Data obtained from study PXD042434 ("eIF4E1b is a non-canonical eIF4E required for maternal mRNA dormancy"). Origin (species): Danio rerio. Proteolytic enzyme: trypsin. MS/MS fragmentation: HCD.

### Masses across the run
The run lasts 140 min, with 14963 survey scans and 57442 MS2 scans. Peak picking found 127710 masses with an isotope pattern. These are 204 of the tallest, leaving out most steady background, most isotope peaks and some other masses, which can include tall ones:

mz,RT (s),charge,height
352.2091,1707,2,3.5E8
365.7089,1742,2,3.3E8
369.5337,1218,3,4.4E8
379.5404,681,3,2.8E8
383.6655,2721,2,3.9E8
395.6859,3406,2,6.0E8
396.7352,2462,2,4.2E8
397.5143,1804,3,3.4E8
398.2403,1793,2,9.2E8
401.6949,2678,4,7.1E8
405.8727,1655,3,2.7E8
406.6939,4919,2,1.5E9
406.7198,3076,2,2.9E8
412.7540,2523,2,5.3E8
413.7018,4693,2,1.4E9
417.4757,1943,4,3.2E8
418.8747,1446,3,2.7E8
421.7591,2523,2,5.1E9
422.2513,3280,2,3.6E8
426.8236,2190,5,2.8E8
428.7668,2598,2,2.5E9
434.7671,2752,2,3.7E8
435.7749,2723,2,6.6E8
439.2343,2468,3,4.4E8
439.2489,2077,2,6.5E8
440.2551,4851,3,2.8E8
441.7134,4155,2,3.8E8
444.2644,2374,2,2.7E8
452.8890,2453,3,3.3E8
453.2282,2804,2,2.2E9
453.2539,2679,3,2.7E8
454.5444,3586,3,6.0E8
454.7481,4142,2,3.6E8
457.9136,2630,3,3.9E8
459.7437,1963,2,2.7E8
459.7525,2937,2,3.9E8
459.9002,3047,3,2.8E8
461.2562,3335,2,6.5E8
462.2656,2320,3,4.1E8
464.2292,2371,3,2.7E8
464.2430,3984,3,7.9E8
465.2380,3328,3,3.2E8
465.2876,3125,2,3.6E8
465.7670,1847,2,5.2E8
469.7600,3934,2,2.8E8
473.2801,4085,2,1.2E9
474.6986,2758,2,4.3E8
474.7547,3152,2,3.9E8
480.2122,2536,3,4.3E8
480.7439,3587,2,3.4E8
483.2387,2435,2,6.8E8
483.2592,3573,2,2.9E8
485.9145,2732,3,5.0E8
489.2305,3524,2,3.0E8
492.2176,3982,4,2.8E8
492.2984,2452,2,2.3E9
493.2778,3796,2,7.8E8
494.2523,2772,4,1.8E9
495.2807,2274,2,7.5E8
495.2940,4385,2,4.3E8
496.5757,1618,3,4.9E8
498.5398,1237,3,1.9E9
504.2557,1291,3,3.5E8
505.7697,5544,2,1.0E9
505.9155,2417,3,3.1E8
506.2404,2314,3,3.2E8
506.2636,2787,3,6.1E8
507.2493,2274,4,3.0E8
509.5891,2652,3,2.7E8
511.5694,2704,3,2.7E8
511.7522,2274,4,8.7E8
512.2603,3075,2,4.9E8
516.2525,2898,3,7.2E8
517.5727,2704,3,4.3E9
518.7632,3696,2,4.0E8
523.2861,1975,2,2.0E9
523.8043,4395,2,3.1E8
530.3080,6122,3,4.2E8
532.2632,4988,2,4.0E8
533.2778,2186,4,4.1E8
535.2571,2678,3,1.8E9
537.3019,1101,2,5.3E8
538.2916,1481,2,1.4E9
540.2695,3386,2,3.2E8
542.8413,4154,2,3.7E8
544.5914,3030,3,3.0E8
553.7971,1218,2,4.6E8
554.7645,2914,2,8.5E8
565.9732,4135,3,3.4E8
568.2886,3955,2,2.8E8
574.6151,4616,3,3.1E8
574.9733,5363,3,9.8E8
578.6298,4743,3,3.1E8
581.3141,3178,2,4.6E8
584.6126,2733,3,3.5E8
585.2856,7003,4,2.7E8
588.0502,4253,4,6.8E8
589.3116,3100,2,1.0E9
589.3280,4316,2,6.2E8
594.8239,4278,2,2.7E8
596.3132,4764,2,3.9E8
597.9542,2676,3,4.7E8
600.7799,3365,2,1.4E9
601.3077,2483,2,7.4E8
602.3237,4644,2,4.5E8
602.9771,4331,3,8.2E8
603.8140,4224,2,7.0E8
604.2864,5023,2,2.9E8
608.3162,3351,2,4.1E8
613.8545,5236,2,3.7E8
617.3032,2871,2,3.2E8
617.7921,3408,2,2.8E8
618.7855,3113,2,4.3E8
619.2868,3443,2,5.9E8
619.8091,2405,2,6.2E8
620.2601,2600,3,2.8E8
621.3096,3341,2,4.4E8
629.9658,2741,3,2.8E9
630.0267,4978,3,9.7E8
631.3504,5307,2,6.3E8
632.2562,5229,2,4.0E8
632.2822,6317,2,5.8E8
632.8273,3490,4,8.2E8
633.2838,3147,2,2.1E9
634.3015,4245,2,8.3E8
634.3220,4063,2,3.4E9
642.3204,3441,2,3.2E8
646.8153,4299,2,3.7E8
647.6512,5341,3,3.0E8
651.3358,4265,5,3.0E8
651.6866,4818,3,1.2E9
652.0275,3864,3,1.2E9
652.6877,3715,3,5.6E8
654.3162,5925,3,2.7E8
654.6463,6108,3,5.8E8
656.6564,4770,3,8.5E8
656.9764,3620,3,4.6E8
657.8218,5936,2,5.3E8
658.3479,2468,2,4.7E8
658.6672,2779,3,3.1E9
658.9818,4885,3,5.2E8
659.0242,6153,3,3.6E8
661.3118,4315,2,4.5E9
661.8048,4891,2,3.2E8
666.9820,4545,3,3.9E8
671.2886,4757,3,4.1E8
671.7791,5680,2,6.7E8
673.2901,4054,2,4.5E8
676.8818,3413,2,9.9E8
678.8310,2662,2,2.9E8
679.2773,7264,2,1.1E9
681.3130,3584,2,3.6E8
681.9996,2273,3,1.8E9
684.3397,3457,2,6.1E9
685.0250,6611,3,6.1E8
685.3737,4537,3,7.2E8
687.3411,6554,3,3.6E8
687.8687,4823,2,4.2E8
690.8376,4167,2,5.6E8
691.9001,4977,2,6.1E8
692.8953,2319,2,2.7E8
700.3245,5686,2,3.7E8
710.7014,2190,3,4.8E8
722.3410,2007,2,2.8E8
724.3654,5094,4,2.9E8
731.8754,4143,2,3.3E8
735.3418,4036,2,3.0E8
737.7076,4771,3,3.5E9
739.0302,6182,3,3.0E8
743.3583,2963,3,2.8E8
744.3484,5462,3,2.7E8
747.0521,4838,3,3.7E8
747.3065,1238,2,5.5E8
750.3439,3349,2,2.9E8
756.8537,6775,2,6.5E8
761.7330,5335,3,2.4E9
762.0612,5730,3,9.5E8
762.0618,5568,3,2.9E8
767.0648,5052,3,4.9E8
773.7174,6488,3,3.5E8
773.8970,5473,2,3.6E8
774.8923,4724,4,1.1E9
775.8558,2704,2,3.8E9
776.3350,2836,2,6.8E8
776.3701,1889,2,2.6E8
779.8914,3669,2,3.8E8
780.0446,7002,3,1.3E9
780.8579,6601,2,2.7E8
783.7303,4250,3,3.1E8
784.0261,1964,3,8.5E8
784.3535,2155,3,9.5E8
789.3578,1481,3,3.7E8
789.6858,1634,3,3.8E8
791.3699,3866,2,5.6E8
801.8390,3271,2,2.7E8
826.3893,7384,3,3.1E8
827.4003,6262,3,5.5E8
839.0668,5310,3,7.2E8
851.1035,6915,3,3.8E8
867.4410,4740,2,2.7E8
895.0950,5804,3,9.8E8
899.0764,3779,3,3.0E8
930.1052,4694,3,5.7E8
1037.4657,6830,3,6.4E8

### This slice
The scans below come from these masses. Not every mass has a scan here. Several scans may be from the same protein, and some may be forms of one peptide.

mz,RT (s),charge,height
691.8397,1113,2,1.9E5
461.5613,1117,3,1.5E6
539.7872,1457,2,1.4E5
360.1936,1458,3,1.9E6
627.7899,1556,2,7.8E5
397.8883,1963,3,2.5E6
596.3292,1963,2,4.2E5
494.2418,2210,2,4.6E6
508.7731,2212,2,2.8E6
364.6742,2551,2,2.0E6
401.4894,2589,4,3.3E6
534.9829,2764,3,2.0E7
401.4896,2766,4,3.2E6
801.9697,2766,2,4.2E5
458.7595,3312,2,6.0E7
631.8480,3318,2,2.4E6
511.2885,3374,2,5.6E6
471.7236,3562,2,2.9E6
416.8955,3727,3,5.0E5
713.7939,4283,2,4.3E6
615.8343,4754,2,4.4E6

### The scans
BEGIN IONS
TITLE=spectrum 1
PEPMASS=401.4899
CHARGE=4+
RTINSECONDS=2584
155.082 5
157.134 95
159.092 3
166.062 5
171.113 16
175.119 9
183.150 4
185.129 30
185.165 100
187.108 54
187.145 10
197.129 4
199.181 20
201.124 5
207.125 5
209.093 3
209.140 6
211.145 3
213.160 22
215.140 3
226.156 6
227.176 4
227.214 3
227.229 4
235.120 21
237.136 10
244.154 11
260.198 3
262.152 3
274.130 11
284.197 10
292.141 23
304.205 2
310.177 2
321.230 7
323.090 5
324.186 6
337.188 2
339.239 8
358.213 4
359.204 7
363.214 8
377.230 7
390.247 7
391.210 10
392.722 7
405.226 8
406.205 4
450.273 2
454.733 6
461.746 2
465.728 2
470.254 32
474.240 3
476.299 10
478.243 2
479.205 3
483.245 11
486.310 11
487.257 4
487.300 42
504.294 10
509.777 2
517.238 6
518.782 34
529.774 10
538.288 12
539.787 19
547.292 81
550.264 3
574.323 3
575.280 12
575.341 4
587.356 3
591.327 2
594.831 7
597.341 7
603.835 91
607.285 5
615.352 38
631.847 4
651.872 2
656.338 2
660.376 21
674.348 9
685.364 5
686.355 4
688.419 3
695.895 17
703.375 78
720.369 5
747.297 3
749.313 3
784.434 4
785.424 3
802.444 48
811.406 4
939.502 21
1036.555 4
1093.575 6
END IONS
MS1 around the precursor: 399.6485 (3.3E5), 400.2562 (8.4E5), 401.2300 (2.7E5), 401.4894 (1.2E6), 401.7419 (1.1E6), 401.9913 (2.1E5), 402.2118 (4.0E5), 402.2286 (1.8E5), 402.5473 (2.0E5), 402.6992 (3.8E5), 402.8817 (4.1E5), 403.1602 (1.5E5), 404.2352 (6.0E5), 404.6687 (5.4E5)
Candidate: no confident match

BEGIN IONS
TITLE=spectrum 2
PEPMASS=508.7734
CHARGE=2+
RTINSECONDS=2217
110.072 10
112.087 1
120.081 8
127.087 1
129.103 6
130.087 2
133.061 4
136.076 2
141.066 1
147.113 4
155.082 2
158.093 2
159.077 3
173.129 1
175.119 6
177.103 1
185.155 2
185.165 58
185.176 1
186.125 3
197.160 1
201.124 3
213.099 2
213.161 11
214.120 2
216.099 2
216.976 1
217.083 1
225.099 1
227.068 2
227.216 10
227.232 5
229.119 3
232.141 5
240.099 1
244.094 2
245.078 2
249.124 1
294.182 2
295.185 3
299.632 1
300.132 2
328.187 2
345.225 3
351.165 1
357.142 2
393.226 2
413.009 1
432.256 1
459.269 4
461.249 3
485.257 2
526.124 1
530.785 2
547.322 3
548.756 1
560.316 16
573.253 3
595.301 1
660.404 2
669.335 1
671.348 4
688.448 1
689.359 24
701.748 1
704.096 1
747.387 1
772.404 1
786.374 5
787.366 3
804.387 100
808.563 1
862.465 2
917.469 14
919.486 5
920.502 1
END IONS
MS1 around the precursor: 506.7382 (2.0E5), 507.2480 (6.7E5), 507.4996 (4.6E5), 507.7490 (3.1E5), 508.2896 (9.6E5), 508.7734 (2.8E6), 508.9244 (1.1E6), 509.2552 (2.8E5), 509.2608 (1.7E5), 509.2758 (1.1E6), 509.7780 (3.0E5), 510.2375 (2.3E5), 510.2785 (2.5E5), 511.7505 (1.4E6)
Candidate: VIDETNIGR [0.99]
Source protein: Keratin, type I cytoskeletal 18b (krt18b, Q6PHE4) (or a close relative)
Assignments:
175.119,y1
232.141,y2
345.225,y3
459.269,y4
560.316,y5
689.359,y6
804.387,y7
917.469,y8
213.161,b2
328.187,b3
158.093,y1-NH3
671.348,y6-H2O
786.374,y7-H2O
787.366,y7-NH3
185.165,a2
201.124,int. ID-CO
216.099,int. TN
217.083,int. DE-CO
227.068,int. DE-H2O
229.119,int. ID
245.078,int. DE
112.087,immonium R-NH3

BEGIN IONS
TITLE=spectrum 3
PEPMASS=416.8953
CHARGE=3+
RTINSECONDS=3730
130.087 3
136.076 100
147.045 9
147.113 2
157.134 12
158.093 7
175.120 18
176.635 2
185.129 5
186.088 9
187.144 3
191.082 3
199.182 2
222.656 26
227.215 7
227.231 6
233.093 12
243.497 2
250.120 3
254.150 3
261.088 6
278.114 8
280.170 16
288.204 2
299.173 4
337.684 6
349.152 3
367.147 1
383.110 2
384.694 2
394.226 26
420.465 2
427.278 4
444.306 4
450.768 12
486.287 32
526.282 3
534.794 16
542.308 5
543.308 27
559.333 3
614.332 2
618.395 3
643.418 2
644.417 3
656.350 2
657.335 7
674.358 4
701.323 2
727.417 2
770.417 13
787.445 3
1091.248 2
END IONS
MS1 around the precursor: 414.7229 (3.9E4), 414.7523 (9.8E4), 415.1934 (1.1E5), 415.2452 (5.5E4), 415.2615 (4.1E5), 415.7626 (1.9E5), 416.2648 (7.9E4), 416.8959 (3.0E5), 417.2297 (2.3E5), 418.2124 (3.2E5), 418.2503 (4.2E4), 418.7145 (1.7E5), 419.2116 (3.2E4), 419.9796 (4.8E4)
Candidate: YNAILDDLRR [0.99]
Source protein: Keratin, type I cytoskeletal 18b (krt18b, Q6PHE4) (or a close relative)
Assignments:
175.120,y1
444.306,y3
222.656,y3²⁺
559.333,y4
280.170,y4²⁺
674.358,y5
337.684,y5²⁺
787.445,y6
394.226,y6²⁺
450.768,y7²⁺
486.287,y8²⁺
543.308,y9²⁺
278.114,b2
349.152,b3
158.093,y1-NH3
427.278,y3-NH3
542.308,y4-NH3
656.350,y5-H2O
657.335,y5-NH3
770.417,y6-NH3
534.794,y9-NH3²⁺
261.088,b2-NH3
250.120,a2
157.134,int. AI-CO
185.129,int. AI
186.088,int. NA
299.173,int. NAI
136.076,immonium Y

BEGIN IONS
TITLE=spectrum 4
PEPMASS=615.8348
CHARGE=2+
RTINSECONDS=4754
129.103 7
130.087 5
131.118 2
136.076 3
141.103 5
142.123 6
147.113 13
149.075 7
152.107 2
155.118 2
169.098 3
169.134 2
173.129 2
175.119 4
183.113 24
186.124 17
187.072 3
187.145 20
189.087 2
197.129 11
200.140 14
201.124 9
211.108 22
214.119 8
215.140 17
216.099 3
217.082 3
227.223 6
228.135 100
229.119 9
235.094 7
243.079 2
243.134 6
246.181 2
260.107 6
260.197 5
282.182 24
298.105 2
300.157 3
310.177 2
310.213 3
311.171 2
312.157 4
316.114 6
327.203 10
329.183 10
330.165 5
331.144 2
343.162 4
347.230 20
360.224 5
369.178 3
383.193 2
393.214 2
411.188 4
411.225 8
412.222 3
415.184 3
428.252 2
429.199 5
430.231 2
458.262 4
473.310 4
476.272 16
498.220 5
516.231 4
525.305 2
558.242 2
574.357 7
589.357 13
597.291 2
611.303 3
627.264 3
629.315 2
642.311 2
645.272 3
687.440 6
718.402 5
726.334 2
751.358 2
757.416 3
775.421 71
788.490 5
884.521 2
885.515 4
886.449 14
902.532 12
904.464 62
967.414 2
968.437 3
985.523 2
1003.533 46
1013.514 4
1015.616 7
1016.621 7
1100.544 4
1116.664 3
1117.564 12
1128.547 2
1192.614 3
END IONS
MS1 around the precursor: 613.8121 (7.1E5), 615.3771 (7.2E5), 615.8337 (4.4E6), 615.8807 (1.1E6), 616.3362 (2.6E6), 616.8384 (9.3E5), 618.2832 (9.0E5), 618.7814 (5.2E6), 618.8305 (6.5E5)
Candidate: LNVEGEIESLK [0.99]
Source protein: Keratin, type I cytoskeletal 18b (krt18b, Q6PHE4) (or a close relative)
Assignments:
147.113,y1
260.197,y2
347.230,y3
476.272,y4
589.357,y5
718.402,y6
775.421,y7
904.464,y8
1003.533,y9
228.135,b2
327.203,b3
642.311,b6
129.103,y1-H2O
130.087,y1-NH3
458.262,y4-H2O
757.416,y7-H2O
886.449,y8-H2O
985.523,y9-H2O
1100.544,y10-NH3
211.108,b2-NH3
310.177,b3-NH3
200.140,a2
173.129,int. SL-CO
183.113,int. SL-H2O
186.124,int. NV-CO
187.072,int. EG
189.087,int. ES-CO
201.124,int. SL
214.119,int. NV
215.140,int. EI-CO
217.082,int. ES
229.119,int. VE
243.134,int. EI
298.105,int. EGE-H2O
300.157,int. GEI
312.157,int. IES-H2O
316.114,int. EGE
330.165,int. IES
343.162,int. NVE
415.184,int. VEGE
429.199,int. EGEI

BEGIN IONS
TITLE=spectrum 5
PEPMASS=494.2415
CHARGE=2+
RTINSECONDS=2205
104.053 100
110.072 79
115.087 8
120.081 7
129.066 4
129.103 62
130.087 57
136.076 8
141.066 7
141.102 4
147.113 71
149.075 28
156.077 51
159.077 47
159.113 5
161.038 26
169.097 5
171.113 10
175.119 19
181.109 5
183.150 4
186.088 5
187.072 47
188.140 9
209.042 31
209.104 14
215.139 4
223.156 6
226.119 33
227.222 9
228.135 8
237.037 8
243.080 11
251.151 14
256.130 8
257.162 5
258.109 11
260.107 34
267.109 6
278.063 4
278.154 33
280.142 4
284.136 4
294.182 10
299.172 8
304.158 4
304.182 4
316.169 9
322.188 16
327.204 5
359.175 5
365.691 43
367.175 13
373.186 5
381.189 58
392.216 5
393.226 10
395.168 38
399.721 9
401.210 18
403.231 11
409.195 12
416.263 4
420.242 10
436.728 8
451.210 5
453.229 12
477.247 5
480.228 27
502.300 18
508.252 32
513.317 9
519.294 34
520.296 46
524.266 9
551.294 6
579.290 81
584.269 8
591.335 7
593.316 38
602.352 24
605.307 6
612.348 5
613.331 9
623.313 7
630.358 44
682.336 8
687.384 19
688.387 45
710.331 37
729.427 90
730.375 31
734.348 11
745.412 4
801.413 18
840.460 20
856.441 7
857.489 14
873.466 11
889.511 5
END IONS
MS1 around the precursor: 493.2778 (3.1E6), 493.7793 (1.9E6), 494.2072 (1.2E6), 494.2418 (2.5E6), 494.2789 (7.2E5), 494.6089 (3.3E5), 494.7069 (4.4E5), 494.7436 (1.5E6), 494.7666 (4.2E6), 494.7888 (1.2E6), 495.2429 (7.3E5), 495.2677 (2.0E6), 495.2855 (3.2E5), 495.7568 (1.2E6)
Candidate: DAAHLAMMK [0.99]
Source protein: glycogenin glucosyltransferase (gyg1a, Q803Q1)
Assignments:
147.113,y1
278.154,y2
409.195,y3
480.228,y4
593.316,y5
730.375,y6
365.691,y6²⁺
801.413,y7
401.210,y7²⁺
436.728,y8²⁺
187.072,b2
258.109,b3
395.168,b4
508.252,b5
579.290,b6
710.331,b7
129.103,y1-H2O
130.087,y1-NH3
159.077,a2
367.175,a4
551.294,a6
682.336,a7
181.109,int. AH-CO
209.104,int. AH
223.156,int. HL-CO
251.151,int. HL
280.142,int. AAH
316.169,int. LAM
322.188,int. AHL
393.226,int. AAHL
453.229,int. HLAM
104.053,immonium M
110.072,immonium H
Looks chimeric with: MQVQVVER (2+), giving y1 175.119, b2 260.107, b3 359.175, y3 403.231, y4 502.300, y5 630.358, y6 729.427, y7 857.489

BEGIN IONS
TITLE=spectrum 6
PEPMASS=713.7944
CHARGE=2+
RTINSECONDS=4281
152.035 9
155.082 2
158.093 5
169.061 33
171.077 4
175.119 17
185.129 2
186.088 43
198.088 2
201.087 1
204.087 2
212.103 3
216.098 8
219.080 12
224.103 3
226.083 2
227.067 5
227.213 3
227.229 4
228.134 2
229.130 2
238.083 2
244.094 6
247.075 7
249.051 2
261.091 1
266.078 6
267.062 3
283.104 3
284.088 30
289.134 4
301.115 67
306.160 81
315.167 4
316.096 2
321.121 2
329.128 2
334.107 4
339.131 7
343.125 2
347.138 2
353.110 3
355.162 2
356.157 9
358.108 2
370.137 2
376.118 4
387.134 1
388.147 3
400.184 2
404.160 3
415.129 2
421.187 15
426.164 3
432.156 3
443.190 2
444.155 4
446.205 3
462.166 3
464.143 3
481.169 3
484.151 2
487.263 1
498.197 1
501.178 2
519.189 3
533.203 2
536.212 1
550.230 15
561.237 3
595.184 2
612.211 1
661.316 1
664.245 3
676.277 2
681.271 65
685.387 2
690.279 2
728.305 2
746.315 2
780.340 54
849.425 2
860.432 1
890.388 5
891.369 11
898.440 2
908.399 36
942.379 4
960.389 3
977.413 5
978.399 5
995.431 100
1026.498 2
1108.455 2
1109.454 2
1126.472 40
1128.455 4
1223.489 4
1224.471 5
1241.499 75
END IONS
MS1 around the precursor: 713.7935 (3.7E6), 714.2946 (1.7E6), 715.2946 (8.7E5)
Candidate: GQDMSQVMEDMR [0.99]
Source protein: Keratin, type I cytoskeletal 18b (krt18b, Q6PHE4) (or a close relative)
Assignments:
175.119,y1
306.160,y2
421.187,y3
550.230,y4
681.271,y5
780.340,y6
908.399,y7
995.431,y8
1126.472,y9
1241.499,y10
186.088,b2
301.115,b3
432.156,b4
519.189,b5
746.315,b7
289.134,y2-NH3
404.160,y3-NH3
533.203,y4-NH3
664.245,y5-NH3
890.388,y7-H2O
891.369,y7-NH3
977.413,y8-H2O
978.399,y8-NH3
1108.455,y9-H2O
1109.454,y9-NH3
1223.489,y10-H2O
1224.471,y10-NH3
676.277,y11-H2O²⁺
169.061,b2-NH3
283.104,b3-H2O
284.088,b3-NH3
415.129,b4-NH3
501.178,b5-H2O
728.305,b7-H2O
158.093,a2
198.088,int. SQ-H2O
216.098,int. SQ
219.080,int. MS
228.134,int. QV
244.094,int. QD
247.075,int. DM
261.091,int. ME
315.167,int. SQV
316.096,int. DMS-H2O
329.128,int. MSQ-H2O
334.107,int. DMS
347.138,int. MSQ
358.108,int. MED-H2O
376.118,int. MED
446.205,int. MSQV
462.166,int. QDMS

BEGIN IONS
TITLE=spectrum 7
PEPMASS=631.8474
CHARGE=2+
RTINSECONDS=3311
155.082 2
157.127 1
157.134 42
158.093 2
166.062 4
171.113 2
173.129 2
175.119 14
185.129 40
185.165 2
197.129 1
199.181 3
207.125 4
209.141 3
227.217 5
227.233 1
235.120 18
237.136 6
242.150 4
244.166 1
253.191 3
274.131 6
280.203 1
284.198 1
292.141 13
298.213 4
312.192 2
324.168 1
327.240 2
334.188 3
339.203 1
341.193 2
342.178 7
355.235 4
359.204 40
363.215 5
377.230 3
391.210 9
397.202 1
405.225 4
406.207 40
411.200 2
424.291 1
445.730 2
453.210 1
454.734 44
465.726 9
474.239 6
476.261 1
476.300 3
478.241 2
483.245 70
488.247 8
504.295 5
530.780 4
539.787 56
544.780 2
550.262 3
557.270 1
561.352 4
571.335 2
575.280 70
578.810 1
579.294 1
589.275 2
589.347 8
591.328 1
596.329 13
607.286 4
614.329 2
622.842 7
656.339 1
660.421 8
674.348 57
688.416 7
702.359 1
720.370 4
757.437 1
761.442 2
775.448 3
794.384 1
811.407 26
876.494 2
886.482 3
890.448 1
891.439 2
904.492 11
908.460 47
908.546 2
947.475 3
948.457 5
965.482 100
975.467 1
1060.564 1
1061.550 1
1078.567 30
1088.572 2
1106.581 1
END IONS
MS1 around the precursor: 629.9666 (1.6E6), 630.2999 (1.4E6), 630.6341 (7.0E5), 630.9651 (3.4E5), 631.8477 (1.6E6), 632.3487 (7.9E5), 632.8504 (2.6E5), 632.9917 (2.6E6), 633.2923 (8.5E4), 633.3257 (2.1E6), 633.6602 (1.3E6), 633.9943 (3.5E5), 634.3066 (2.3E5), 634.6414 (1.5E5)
Candidate: ALIGPHVSEPSR [0.99]
Source protein: glycogenin glucosyltransferase (gyg1a, Q803Q1)
Assignments:
175.119,y1
359.204,y3
488.247,y4
575.280,y5
674.348,y6
811.407,y7
406.207,y7²⁺
908.460,y8
454.734,y8²⁺
965.482,y9
483.245,y9²⁺
1078.567,y10
539.787,y10²⁺
596.329,y11²⁺
185.129,b2
298.213,b3
355.235,b4
589.347,b6
688.416,b7
775.448,b8
904.492,b9
1088.572,b11
158.093,y1-NH3
341.193,y3-H2O
342.178,y3-NH3
557.270,y5-H2O
656.339,y6-H2O
794.384,y7-NH3
397.202,y7-H2O²⁺
890.448,y8-H2O
891.439,y8-NH3
445.730,y8-H2O²⁺
947.475,y9-H2O
948.457,y9-NH3
474.239,y9-H2O²⁺
1060.564,y10-H2O
1061.550,y10-NH3
530.780,y10-H2O²⁺
280.203,b3-H2O
571.335,b6-H2O
757.437,b8-H2O
886.482,b9-H2O
157.134,a2
327.240,a4
561.352,a6
660.421,a7
876.494,a9
622.842,parent-H2O²⁺
155.082,int. GP
171.113,int. IG
207.125,int. PH-CO
209.141,int. HV-CO
235.120,int. PH
237.136,int. HV
284.198,int. LIG
292.141,int. GPH
324.168,int. HVS
334.188,int. PHV
391.210,int. GPHV
405.225,int. IGPH
453.210,int. HVSE
550.262,int. PHVSE

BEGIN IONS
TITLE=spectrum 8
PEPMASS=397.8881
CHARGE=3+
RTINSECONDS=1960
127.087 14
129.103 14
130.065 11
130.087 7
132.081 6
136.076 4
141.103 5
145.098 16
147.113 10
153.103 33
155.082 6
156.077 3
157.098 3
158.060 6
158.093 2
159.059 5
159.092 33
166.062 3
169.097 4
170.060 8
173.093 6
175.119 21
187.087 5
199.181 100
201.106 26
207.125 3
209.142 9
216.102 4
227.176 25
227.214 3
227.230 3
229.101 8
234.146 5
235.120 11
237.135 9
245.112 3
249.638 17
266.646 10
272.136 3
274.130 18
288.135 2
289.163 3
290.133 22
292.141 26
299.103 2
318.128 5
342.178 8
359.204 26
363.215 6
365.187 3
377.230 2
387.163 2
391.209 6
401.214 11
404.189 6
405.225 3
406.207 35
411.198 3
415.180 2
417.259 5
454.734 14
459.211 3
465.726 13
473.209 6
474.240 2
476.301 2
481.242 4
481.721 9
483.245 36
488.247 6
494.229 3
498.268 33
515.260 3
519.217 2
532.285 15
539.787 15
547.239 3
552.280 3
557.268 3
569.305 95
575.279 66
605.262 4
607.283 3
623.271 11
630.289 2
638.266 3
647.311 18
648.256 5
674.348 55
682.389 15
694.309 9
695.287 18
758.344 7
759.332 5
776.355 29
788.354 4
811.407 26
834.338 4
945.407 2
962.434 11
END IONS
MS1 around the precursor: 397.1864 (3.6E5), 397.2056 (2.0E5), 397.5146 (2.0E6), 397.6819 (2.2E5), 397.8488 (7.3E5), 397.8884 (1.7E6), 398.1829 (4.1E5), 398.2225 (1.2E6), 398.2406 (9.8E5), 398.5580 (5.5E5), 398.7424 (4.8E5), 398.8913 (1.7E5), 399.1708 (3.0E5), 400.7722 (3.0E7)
Against scan 7, this peptide measures about 71.04 Da lighter. Shared peaks include that scan's y4, y5, y6, y7, y7²⁺, y8²⁺, y9²⁺ and y10²⁺. Moved by the same mass: scan 7's b3 to 227.176 (b2 here).
Candidate: LIGPHVSEPSR [0.99]
Source protein: glycogenin glucosyltransferase (gyg1a, Q803Q1)
Assignments:
175.119,y1
359.204,y3
488.247,y4
575.279,y5
674.348,y6
811.407,y7
406.207,y7²⁺
454.734,y8²⁺
483.245,y9²⁺
539.787,y10²⁺
227.176,b2
158.093,y1-NH3
342.178,y3-NH3
557.268,y5-H2O
474.240,y9-H2O²⁺
199.181,a2
292.141,int. GPH
391.209,int. GPHV
405.225,int. IGPH

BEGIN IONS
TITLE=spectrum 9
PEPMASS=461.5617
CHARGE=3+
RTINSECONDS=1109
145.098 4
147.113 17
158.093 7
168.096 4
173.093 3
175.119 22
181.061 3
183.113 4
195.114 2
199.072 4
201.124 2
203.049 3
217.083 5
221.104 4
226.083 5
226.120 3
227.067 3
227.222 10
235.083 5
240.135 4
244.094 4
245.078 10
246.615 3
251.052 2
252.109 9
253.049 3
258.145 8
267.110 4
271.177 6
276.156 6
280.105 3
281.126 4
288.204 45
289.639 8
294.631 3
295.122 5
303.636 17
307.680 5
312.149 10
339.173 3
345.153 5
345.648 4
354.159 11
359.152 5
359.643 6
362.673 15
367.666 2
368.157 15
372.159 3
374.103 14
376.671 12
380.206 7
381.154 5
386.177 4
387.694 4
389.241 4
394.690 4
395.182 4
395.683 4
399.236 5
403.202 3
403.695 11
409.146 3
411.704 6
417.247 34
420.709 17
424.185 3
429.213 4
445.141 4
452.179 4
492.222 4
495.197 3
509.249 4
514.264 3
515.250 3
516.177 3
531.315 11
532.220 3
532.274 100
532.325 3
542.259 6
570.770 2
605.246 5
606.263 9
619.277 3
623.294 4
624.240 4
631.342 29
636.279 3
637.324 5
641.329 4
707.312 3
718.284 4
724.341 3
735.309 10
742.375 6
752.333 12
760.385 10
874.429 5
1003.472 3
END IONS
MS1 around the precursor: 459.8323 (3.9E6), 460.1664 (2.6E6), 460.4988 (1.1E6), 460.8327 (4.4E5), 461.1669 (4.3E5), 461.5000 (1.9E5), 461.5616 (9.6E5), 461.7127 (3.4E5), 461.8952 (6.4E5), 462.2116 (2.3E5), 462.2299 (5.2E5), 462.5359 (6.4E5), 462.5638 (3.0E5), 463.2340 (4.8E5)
Candidate: KNHENEVDELR [0.99]
Source protein: Keratin, type I cytoskeletal 18b (krt18b, Q6PHE4) (or a close relative)
Assignments:
175.119,y1
288.204,y2
417.247,y3
532.274,y4
631.342,y5
760.385,y6
874.429,y7
1003.472,y8
570.770,y9²⁺
380.206,b3
509.249,b4
623.294,b5
312.149,b5²⁺
752.333,b6
376.671,b6²⁺
158.093,y1-NH3
271.177,y2-NH3
399.236,y3-H2O
514.264,y4-H2O
515.250,y4-NH3
742.375,y6-H2O
619.277,y10-NH3²⁺
226.120,b2-NH3
492.222,b4-NH3
246.615,b4-NH3²⁺
606.263,b5-NH3
303.636,b5-NH3²⁺
735.309,b6-NH3
367.666,b6-H2O²⁺
368.157,b6-NH3²⁺
724.341,a6
217.083,int. DE-CO
226.083,int. EN-H2O
227.067,int. DE-H2O
244.094,int. EN
245.078,int. DE
252.109,int. NH
267.110,int. HE
381.154,int. NHE
495.197,int. NHEN

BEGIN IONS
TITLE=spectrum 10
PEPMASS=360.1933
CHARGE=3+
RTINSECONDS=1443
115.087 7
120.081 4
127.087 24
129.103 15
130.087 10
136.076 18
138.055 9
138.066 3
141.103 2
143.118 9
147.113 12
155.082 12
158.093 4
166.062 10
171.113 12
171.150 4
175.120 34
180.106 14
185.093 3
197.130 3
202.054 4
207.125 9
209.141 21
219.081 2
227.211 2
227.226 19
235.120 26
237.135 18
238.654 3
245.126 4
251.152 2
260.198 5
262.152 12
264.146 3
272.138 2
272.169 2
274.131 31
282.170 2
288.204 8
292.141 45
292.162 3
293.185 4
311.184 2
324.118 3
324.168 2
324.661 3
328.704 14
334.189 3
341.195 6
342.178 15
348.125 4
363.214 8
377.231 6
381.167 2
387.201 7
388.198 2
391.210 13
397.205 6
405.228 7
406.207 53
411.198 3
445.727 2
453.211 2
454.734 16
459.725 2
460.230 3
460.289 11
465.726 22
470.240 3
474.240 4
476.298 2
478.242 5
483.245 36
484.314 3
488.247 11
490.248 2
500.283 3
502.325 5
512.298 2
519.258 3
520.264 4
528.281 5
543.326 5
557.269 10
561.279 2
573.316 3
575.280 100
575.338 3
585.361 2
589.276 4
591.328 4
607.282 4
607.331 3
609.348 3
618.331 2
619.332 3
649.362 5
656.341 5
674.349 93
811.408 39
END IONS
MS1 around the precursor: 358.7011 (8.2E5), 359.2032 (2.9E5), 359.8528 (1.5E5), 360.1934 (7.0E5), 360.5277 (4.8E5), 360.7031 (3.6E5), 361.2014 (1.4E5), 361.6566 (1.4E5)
Relative to scan 8, this peptide measures about 113.08 Da lighter. The peaks in common include scan 8's y1, y4, y5, y6, y7, y7²⁺, y8²⁺ and y9²⁺.
Candidate: IGPHVSEPSR [0.99]
Source protein: glycogenin glucosyltransferase (gyg1a, Q803Q1)
Assignments:
175.120,y1
262.152,y2
180.106,y3²⁺
488.247,y4
575.280,y5
674.349,y6
811.408,y7
406.207,y7²⁺
454.734,y8²⁺
483.245,y9²⁺
171.113,b2
405.228,b4
591.328,b6
158.093,y1-NH3
245.126,y2-NH3
341.195,y3-H2O
342.178,y3-NH3
470.240,y4-H2O
557.269,y5-H2O
656.341,y6-H2O
397.205,y7-H2O²⁺
445.727,y8-H2O²⁺
474.240,y9-H2O²⁺
573.316,b6-H2O
143.118,a2
377.231,a4
127.087,int. GP-CO
155.082,int. GP
185.093,int. PS
207.125,int. PH-CO
209.141,int. HV-CO
235.120,int. PH
237.135,int. HV
292.141,int. GPH
324.168,int. HVS
334.189,int. PHV
391.210,int. GPHV
453.211,int. HVSE

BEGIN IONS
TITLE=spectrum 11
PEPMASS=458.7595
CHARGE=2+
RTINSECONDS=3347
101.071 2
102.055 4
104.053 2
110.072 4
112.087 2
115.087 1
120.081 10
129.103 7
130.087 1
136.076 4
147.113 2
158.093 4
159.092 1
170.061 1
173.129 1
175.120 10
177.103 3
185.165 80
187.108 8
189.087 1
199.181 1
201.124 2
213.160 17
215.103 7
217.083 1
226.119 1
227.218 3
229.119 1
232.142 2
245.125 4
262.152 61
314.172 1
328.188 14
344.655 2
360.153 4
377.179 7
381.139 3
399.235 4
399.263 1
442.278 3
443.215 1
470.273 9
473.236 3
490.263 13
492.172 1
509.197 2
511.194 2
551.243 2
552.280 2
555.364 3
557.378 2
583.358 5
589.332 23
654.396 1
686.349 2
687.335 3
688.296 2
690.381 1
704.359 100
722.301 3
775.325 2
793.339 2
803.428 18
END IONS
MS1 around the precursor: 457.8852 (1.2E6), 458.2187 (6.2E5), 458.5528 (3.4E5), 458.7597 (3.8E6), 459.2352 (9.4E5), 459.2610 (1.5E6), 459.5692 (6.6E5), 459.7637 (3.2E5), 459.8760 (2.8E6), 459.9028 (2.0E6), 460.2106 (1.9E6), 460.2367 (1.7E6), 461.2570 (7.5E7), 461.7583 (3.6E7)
Candidate: LVDVLDSR [0.99]
Source protein: glycogenin glucosyltransferase (gyg1a, Q803Q1)
Assignments:
175.120,y1
262.152,y2
377.179,y3
490.263,y4
589.332,y5
704.359,y6
803.428,y7
213.160,b2
328.188,b3
158.093,y1-NH3
245.125,y2-NH3
360.153,y3-NH3
473.236,y4-NH3
686.349,y6-H2O
687.335,y6-NH3
185.165,a2
187.108,int. VD-CO
201.124,int. LD-CO
215.103,int. VD
229.119,int. LD
314.172,int. VDV
443.215,int. DVLD
112.087,immonium R-NH3

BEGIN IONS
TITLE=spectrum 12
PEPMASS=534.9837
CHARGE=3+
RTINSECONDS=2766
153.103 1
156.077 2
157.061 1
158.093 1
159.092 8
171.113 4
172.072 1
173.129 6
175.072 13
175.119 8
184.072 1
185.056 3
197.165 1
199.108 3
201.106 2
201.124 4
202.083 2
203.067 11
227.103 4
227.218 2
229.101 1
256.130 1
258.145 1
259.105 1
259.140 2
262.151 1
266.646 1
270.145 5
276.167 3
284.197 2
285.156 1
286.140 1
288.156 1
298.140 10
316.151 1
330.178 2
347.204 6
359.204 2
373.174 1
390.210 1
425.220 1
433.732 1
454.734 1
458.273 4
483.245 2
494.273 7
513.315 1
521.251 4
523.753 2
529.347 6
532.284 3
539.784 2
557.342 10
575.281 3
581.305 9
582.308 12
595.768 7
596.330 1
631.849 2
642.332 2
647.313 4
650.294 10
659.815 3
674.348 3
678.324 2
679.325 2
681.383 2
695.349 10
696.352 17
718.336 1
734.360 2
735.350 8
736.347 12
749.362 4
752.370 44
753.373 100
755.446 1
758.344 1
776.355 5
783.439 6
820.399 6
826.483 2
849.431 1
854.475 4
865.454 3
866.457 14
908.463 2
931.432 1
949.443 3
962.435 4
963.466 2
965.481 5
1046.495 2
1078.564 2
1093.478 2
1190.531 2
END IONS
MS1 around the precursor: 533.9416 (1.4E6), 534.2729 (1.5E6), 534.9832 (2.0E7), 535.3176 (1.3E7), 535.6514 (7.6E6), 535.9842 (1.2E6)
Against scan 7, the neutral mass is about 340.25 Da heavier. The peaks in common include scan 7's y6, y8, y8²⁺, y9, y9²⁺, y10, y10²⁺ and y11²⁺.
Candidate: KLVALIGPHVSEPSR [0.90]
Source protein: glycogenin glucosyltransferase (gyg1a, Q803Q1)
Assignments:
175.119,y1
262.151,y2
359.204,y3
575.281,y5
674.348,y6
908.463,y8
454.734,y8²⁺
965.481,y9
483.245,y9²⁺
1078.564,y10
539.784,y10²⁺
596.330,y11²⁺
631.849,y12²⁺
681.383,y13²⁺
158.093,y1-NH3
Looks chimeric with: DSIGNSFATR (2+), giving b2 203.067, y2 276.167, b3 316.151, y3 347.204, b4 373.174, y4 494.273, y5 581.305, y6 695.349, y7 752.370, y8 865.454

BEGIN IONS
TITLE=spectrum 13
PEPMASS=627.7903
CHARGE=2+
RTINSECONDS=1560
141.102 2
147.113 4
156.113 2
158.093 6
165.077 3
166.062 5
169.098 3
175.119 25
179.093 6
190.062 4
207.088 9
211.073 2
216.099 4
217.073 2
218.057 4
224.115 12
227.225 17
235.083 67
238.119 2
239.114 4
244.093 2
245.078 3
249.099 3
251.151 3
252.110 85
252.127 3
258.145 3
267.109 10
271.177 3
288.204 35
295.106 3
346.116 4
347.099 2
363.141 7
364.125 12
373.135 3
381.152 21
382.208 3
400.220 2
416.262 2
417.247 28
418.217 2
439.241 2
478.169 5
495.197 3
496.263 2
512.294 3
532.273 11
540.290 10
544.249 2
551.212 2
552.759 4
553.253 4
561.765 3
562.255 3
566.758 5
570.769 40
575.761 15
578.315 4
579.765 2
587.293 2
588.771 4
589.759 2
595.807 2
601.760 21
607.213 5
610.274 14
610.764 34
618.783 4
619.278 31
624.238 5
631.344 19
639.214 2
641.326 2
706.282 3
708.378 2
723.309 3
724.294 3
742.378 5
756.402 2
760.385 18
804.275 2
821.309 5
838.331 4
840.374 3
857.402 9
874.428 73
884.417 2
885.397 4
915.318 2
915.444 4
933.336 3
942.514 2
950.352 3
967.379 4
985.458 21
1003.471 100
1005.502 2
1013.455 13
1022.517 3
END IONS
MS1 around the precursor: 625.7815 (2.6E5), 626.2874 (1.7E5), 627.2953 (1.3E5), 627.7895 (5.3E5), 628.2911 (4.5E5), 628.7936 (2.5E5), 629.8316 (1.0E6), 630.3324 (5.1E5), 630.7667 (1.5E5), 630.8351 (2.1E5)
Relative to scan 9, this peptide measures about 128.10 Da lighter. Shared peaks include that scan's y2, y3, y4, y5, y6, y7, y8 and y9²⁺. Shifted by that mass: scan 9's b3 to 252.110 (b2 here), b4 to 381.152 (b3 here), b5 to 495.197 (b4 here), b6 to 624.238 (b5 here).
Candidate: NHENEVDELR [0.99]
Source protein: Keratin, type I cytoskeletal 18b (krt18b, Q6PHE4) (or a close relative)
Assignments:
175.119,y1
288.204,y2
417.247,y3
532.273,y4
631.344,y5
760.385,y6
874.428,y7
1003.471,y8
570.769,y9²⁺
252.110,b2
381.152,b3
495.197,b4
624.238,b5
723.309,b6
838.331,b7
967.379,b8
158.093,y1-NH3
271.177,y2-NH3
400.220,y3-NH3
742.378,y6-H2O
857.402,y7-NH3
985.458,y8-H2O
561.765,y9-H2O²⁺
562.255,y9-NH3²⁺
235.083,b2-NH3
363.141,b3-H2O
364.125,b3-NH3
478.169,b4-NH3
607.213,b5-NH3
706.282,b6-NH3
821.309,b7-NH3
950.352,b8-NH3
224.115,a2
618.783,parent-H2O²⁺
619.278,parent-NH3²⁺
216.099,int. EN-CO
239.114,int. HE-CO
244.093,int. EN
245.078,int. DE
249.099,int. HE-H2O
267.109,int. HE
373.135,int. ENE

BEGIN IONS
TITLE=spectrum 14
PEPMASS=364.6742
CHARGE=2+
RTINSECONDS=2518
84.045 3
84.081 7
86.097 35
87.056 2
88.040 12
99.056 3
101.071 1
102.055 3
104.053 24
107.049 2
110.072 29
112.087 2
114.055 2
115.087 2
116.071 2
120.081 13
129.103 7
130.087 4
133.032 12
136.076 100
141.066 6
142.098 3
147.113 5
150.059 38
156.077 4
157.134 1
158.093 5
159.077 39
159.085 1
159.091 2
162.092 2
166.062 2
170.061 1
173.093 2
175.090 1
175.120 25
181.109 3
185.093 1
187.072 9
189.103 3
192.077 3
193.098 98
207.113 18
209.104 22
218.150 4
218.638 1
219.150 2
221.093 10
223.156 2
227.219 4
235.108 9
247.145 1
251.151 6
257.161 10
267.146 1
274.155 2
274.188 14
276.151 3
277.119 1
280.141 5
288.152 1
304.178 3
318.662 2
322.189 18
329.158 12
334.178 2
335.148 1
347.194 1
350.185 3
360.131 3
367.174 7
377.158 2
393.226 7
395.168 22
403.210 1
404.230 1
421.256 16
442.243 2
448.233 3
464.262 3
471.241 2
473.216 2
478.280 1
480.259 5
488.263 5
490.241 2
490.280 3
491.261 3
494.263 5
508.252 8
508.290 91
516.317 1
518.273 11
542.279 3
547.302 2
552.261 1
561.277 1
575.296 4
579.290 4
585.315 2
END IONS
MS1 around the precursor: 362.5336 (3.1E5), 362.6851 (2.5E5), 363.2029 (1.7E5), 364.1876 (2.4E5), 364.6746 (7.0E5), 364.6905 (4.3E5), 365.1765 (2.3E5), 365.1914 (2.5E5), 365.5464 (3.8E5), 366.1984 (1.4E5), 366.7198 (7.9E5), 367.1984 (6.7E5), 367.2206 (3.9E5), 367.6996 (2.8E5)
Compared with scan 5, the neutral mass is about 259.13 Da lighter. Recurring here: scan 5's b2, b4, b5 and b6. Moved by the same mass: scan 5's y3 to 150.059 (y1 here), y4 to 221.093 (y2 here), y5 to 334.178 (y3 here), y6 to 471.241 (y4 here), y7 to 542.279 (y5 here).
Candidate: DAAHLAM [0.50]
Source protein: glycogenin glucosyltransferase (gyg1a, Q803Q1), if the peptide is right
Assignments:
150.059,y1
221.093,y2
334.178,y3
471.241,y4
542.279,y5
187.072,b2
395.168,b4
508.252,b5
579.290,b6
377.158,b4-H2O
490.241,b5-H2O
561.277,b6-H2O
88.040,a1
159.077,a2
367.174,a4
480.259,a5
280.141,int. AAH
322.189,int. AHL
393.226,int. AAHL
86.097,immonium L/I
104.053,immonium M
110.072,immonium H

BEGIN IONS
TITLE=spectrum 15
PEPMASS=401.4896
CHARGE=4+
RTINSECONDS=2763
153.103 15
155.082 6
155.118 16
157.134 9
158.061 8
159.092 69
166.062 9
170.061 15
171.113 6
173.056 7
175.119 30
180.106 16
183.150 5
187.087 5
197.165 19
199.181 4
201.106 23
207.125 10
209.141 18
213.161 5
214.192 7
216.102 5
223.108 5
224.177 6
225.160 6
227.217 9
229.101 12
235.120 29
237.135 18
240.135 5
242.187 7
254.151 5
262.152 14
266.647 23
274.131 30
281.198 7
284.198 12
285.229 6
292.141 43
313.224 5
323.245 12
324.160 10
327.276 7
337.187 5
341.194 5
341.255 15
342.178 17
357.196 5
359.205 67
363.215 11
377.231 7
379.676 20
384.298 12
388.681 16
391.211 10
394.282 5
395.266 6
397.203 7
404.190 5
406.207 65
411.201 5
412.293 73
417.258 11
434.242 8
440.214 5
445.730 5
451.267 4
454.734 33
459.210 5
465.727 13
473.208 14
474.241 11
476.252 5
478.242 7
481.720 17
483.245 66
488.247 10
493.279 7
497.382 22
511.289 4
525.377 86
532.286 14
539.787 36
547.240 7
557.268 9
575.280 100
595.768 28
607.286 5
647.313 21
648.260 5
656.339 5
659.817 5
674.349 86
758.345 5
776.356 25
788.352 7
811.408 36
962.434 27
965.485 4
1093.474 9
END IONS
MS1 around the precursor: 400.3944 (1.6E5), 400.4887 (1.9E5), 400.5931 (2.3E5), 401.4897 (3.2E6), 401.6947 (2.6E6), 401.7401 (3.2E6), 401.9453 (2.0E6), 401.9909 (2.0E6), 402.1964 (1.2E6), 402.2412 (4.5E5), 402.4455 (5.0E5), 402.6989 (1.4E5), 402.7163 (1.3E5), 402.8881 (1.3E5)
The same neutral mass as scan 12, at another charge and at about the same time. The peaks in common include that scan's y2, y3, y5, y6, y8²⁺, y9, y9²⁺ and y10²⁺.
Candidate: KLVALIGPHVSEPSR [0.99]
Source protein: glycogenin glucosyltransferase (gyg1a, Q803Q1)
Assignments:
175.119,y1
262.152,y2
359.205,y3
180.106,y3²⁺
488.247,y4
575.280,y5
674.349,y6
811.408,y7
406.207,y7²⁺
454.734,y8²⁺
965.485,y9
483.245,y9²⁺
539.787,y10²⁺
242.187,b2
341.255,b3
412.293,b4
525.377,b5
341.194,y3-H2O
342.178,y3-NH3
557.268,y5-H2O
656.339,y6-H2O
397.203,y7-H2O²⁺
445.730,y8-H2O²⁺
474.241,y9-H2O²⁺
224.177,b2-H2O
225.160,b2-NH3
323.245,b3-H2O
394.282,b4-H2O
395.266,b4-NH3
214.192,a2
384.298,a4
497.382,a5
155.082,int. GP
171.113,int. VA
207.125,int. PH-CO
209.141,int. HV-CO
213.161,int. LV
235.120,int. PH
237.135,int. HV
284.198,int. LVA
292.141,int. GPH
391.211,int. GPHV
Looks chimeric with: DGIKPMWEDDRNK (4+), giving b2 173.056, y3 417.258, b5 511.289, y4 532.286, y5 647.313, y6 776.356, y7 962.434, y8 1093.474

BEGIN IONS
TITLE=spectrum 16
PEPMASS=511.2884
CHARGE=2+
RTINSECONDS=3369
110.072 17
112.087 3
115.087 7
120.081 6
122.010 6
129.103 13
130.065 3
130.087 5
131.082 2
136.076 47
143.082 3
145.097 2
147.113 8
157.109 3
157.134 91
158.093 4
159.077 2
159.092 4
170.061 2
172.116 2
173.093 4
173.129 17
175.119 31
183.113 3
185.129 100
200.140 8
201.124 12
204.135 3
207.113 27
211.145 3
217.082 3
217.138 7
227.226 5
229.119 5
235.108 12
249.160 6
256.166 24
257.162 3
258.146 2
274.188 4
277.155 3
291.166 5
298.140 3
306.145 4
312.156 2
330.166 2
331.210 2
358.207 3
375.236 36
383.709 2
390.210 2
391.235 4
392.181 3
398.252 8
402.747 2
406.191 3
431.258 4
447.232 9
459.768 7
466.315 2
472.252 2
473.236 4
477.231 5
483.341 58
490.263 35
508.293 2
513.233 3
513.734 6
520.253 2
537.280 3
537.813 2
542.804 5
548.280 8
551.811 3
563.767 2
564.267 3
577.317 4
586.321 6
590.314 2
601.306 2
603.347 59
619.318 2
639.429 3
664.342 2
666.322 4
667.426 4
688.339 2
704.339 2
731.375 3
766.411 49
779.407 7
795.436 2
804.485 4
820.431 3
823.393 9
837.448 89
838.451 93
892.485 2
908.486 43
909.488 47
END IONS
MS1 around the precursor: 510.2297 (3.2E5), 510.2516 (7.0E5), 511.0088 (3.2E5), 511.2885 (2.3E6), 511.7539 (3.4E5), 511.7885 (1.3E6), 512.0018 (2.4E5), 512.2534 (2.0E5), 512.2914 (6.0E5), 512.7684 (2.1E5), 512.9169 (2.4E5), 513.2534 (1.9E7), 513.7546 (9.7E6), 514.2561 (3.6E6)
Candidate: LAAYIDTVR [0.50]; or LAAYLDTVR [0.50]
Source protein: Keratin, type I cytoskeletal 18b (krt18b, Q6PHE4) (or a close relative)
Assignments (top candidate):
175.119,y1
274.188,y2
375.236,y3
490.263,y4
603.347,y5
766.411,y6
383.709,y6²⁺
837.448,y7
908.486,y8
185.129,b2
256.166,b3
157.109,y1-H2O
158.093,y1-NH3
257.162,y2-NH3
358.207,y3-NH3
472.252,y4-H2O
473.236,y4-NH3
586.321,y5-NH3
157.134,a2
115.087,int. AA-CO
143.082,int. AA
173.129,int. TV-CO
183.113,int. TV-H2O
201.124,int. TV
207.113,int. AY-CO
217.082,int. DT
229.119,int. ID
235.108,int. AY
249.160,int. YI-CO
277.155,int. YI
306.145,int. AAY
312.156,int. IDT-H2O
330.166,int. IDT
392.181,int. YID
112.087,immonium R-NH3
136.076,immonium Y
838.451,y7 iso1
909.488,y8 iso1

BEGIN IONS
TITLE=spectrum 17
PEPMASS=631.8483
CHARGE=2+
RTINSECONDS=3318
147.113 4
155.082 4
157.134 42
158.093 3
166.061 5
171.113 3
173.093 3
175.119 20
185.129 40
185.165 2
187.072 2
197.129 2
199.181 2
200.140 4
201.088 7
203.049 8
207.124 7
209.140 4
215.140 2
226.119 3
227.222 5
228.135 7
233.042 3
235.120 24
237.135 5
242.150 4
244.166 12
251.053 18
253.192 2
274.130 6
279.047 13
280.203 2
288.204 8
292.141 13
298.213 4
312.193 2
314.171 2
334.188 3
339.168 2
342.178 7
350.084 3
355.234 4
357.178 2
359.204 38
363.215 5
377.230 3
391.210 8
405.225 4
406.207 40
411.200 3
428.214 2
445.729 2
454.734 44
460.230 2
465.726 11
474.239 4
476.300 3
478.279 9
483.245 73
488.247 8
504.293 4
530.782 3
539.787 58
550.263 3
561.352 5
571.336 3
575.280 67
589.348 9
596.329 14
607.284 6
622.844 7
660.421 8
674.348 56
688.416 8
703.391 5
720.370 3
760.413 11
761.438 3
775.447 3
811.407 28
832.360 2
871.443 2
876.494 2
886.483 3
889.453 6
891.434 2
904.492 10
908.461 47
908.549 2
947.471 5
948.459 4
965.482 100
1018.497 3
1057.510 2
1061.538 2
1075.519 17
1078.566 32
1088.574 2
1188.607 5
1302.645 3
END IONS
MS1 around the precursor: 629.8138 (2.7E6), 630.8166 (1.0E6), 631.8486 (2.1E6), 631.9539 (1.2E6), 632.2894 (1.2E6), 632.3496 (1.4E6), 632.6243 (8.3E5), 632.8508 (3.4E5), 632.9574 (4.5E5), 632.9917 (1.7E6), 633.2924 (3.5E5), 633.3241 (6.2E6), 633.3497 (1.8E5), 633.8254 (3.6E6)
The same precursor as scan 7 and at about the same time. The peaks in common include that scan's y7²⁺, y8, y8²⁺, y9, y9²⁺, y10, y10²⁺ and y11²⁺.
Candidate: ALIGPHVSEPSR [0.99]
Source protein: glycogenin glucosyltransferase (gyg1a, Q803Q1)
Assignments:
175.119,y1
359.204,y3
488.247,y4
575.280,y5
674.348,y6
811.407,y7
406.207,y7²⁺
908.461,y8
454.734,y8²⁺
965.482,y9
483.245,y9²⁺
1078.566,y10
539.787,y10²⁺
596.329,y11²⁺
185.129,b2
298.213,b3
355.234,b4
589.348,b6
688.416,b7
775.447,b8
904.492,b9
1088.574,b11
158.093,y1-NH3
342.178,y3-NH3
891.434,y8-NH3
445.729,y8-H2O²⁺
947.471,y9-H2O
948.459,y9-NH3
474.239,y9-H2O²⁺
1061.538,y10-NH3
530.782,y10-H2O²⁺
280.203,b3-H2O
571.336,b6-H2O
886.483,b9-H2O
157.134,a2
561.352,a6
660.421,a7
876.494,a9
622.844,parent-H2O²⁺
155.082,int. GP
171.113,int. IG
207.124,int. PH-CO
209.140,int. HV-CO
235.120,int. PH
237.135,int. HV
292.141,int. GPH
334.188,int. PHV
391.210,int. GPHV
405.225,int. IGPH
550.263,int. PHVSE

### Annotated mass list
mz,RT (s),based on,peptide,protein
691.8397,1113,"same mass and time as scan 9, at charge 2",KNHENEVDELR,krt18b (or a close relative)
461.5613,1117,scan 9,KNHENEVDELR,krt18b (or a close relative)
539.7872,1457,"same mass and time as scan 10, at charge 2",IGPHVSEPSR,gyg1a
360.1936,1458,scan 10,IGPHVSEPSR,gyg1a
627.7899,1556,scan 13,NHENEVDELR,krt18b (or a close relative)
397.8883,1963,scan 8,LIGPHVSEPSR,gyg1a
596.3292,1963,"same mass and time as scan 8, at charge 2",LIGPHVSEPSR,gyg1a
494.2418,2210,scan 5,DAAHLAMMK,gyg1a
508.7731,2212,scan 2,VIDETNIGR,krt18b (or a close relative)
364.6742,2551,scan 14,DAAHLAM (uncertain),"gyg1a, if the peptide is right"
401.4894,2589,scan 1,no label,-
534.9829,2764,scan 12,KLVALIGPHVSEPSR,gyg1a
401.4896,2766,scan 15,KLVALIGPHVSEPSR,gyg1a
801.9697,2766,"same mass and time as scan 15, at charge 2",KLVALIGPHVSEPSR,gyg1a
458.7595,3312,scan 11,LVDVLDSR,gyg1a
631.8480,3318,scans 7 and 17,ALIGPHVSEPSR,gyg1a
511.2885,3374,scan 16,LAAYIDTVR (I or L uncertain),krt18b (or a close relative)
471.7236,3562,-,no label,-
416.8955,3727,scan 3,YNAILDDLRR,krt18b (or a close relative)
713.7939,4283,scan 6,GQDMSQVMEDMR,krt18b (or a close relative)
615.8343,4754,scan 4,LNVEGEIESLK,krt18b (or a close relative)

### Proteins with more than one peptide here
- Scans 2, 3, 4, 6, 9, 13 and 16: 7 peptides of Keratin, type I cytoskeletal 18b (krt18b, Q6PHE4). These scans cover residues 99-107, 137-146, 196-215, 223-233 and 250-261 of its 405 residues.
- Scans 5, 7, 8, 10, 11, 12, 15 and 17: 6 peptides of glycogenin glucosyltransferase (gyg1a, Q803Q1). These scans cover residues 34-48 and 60-76 of its 329 residues. Scan 14 may belong here too.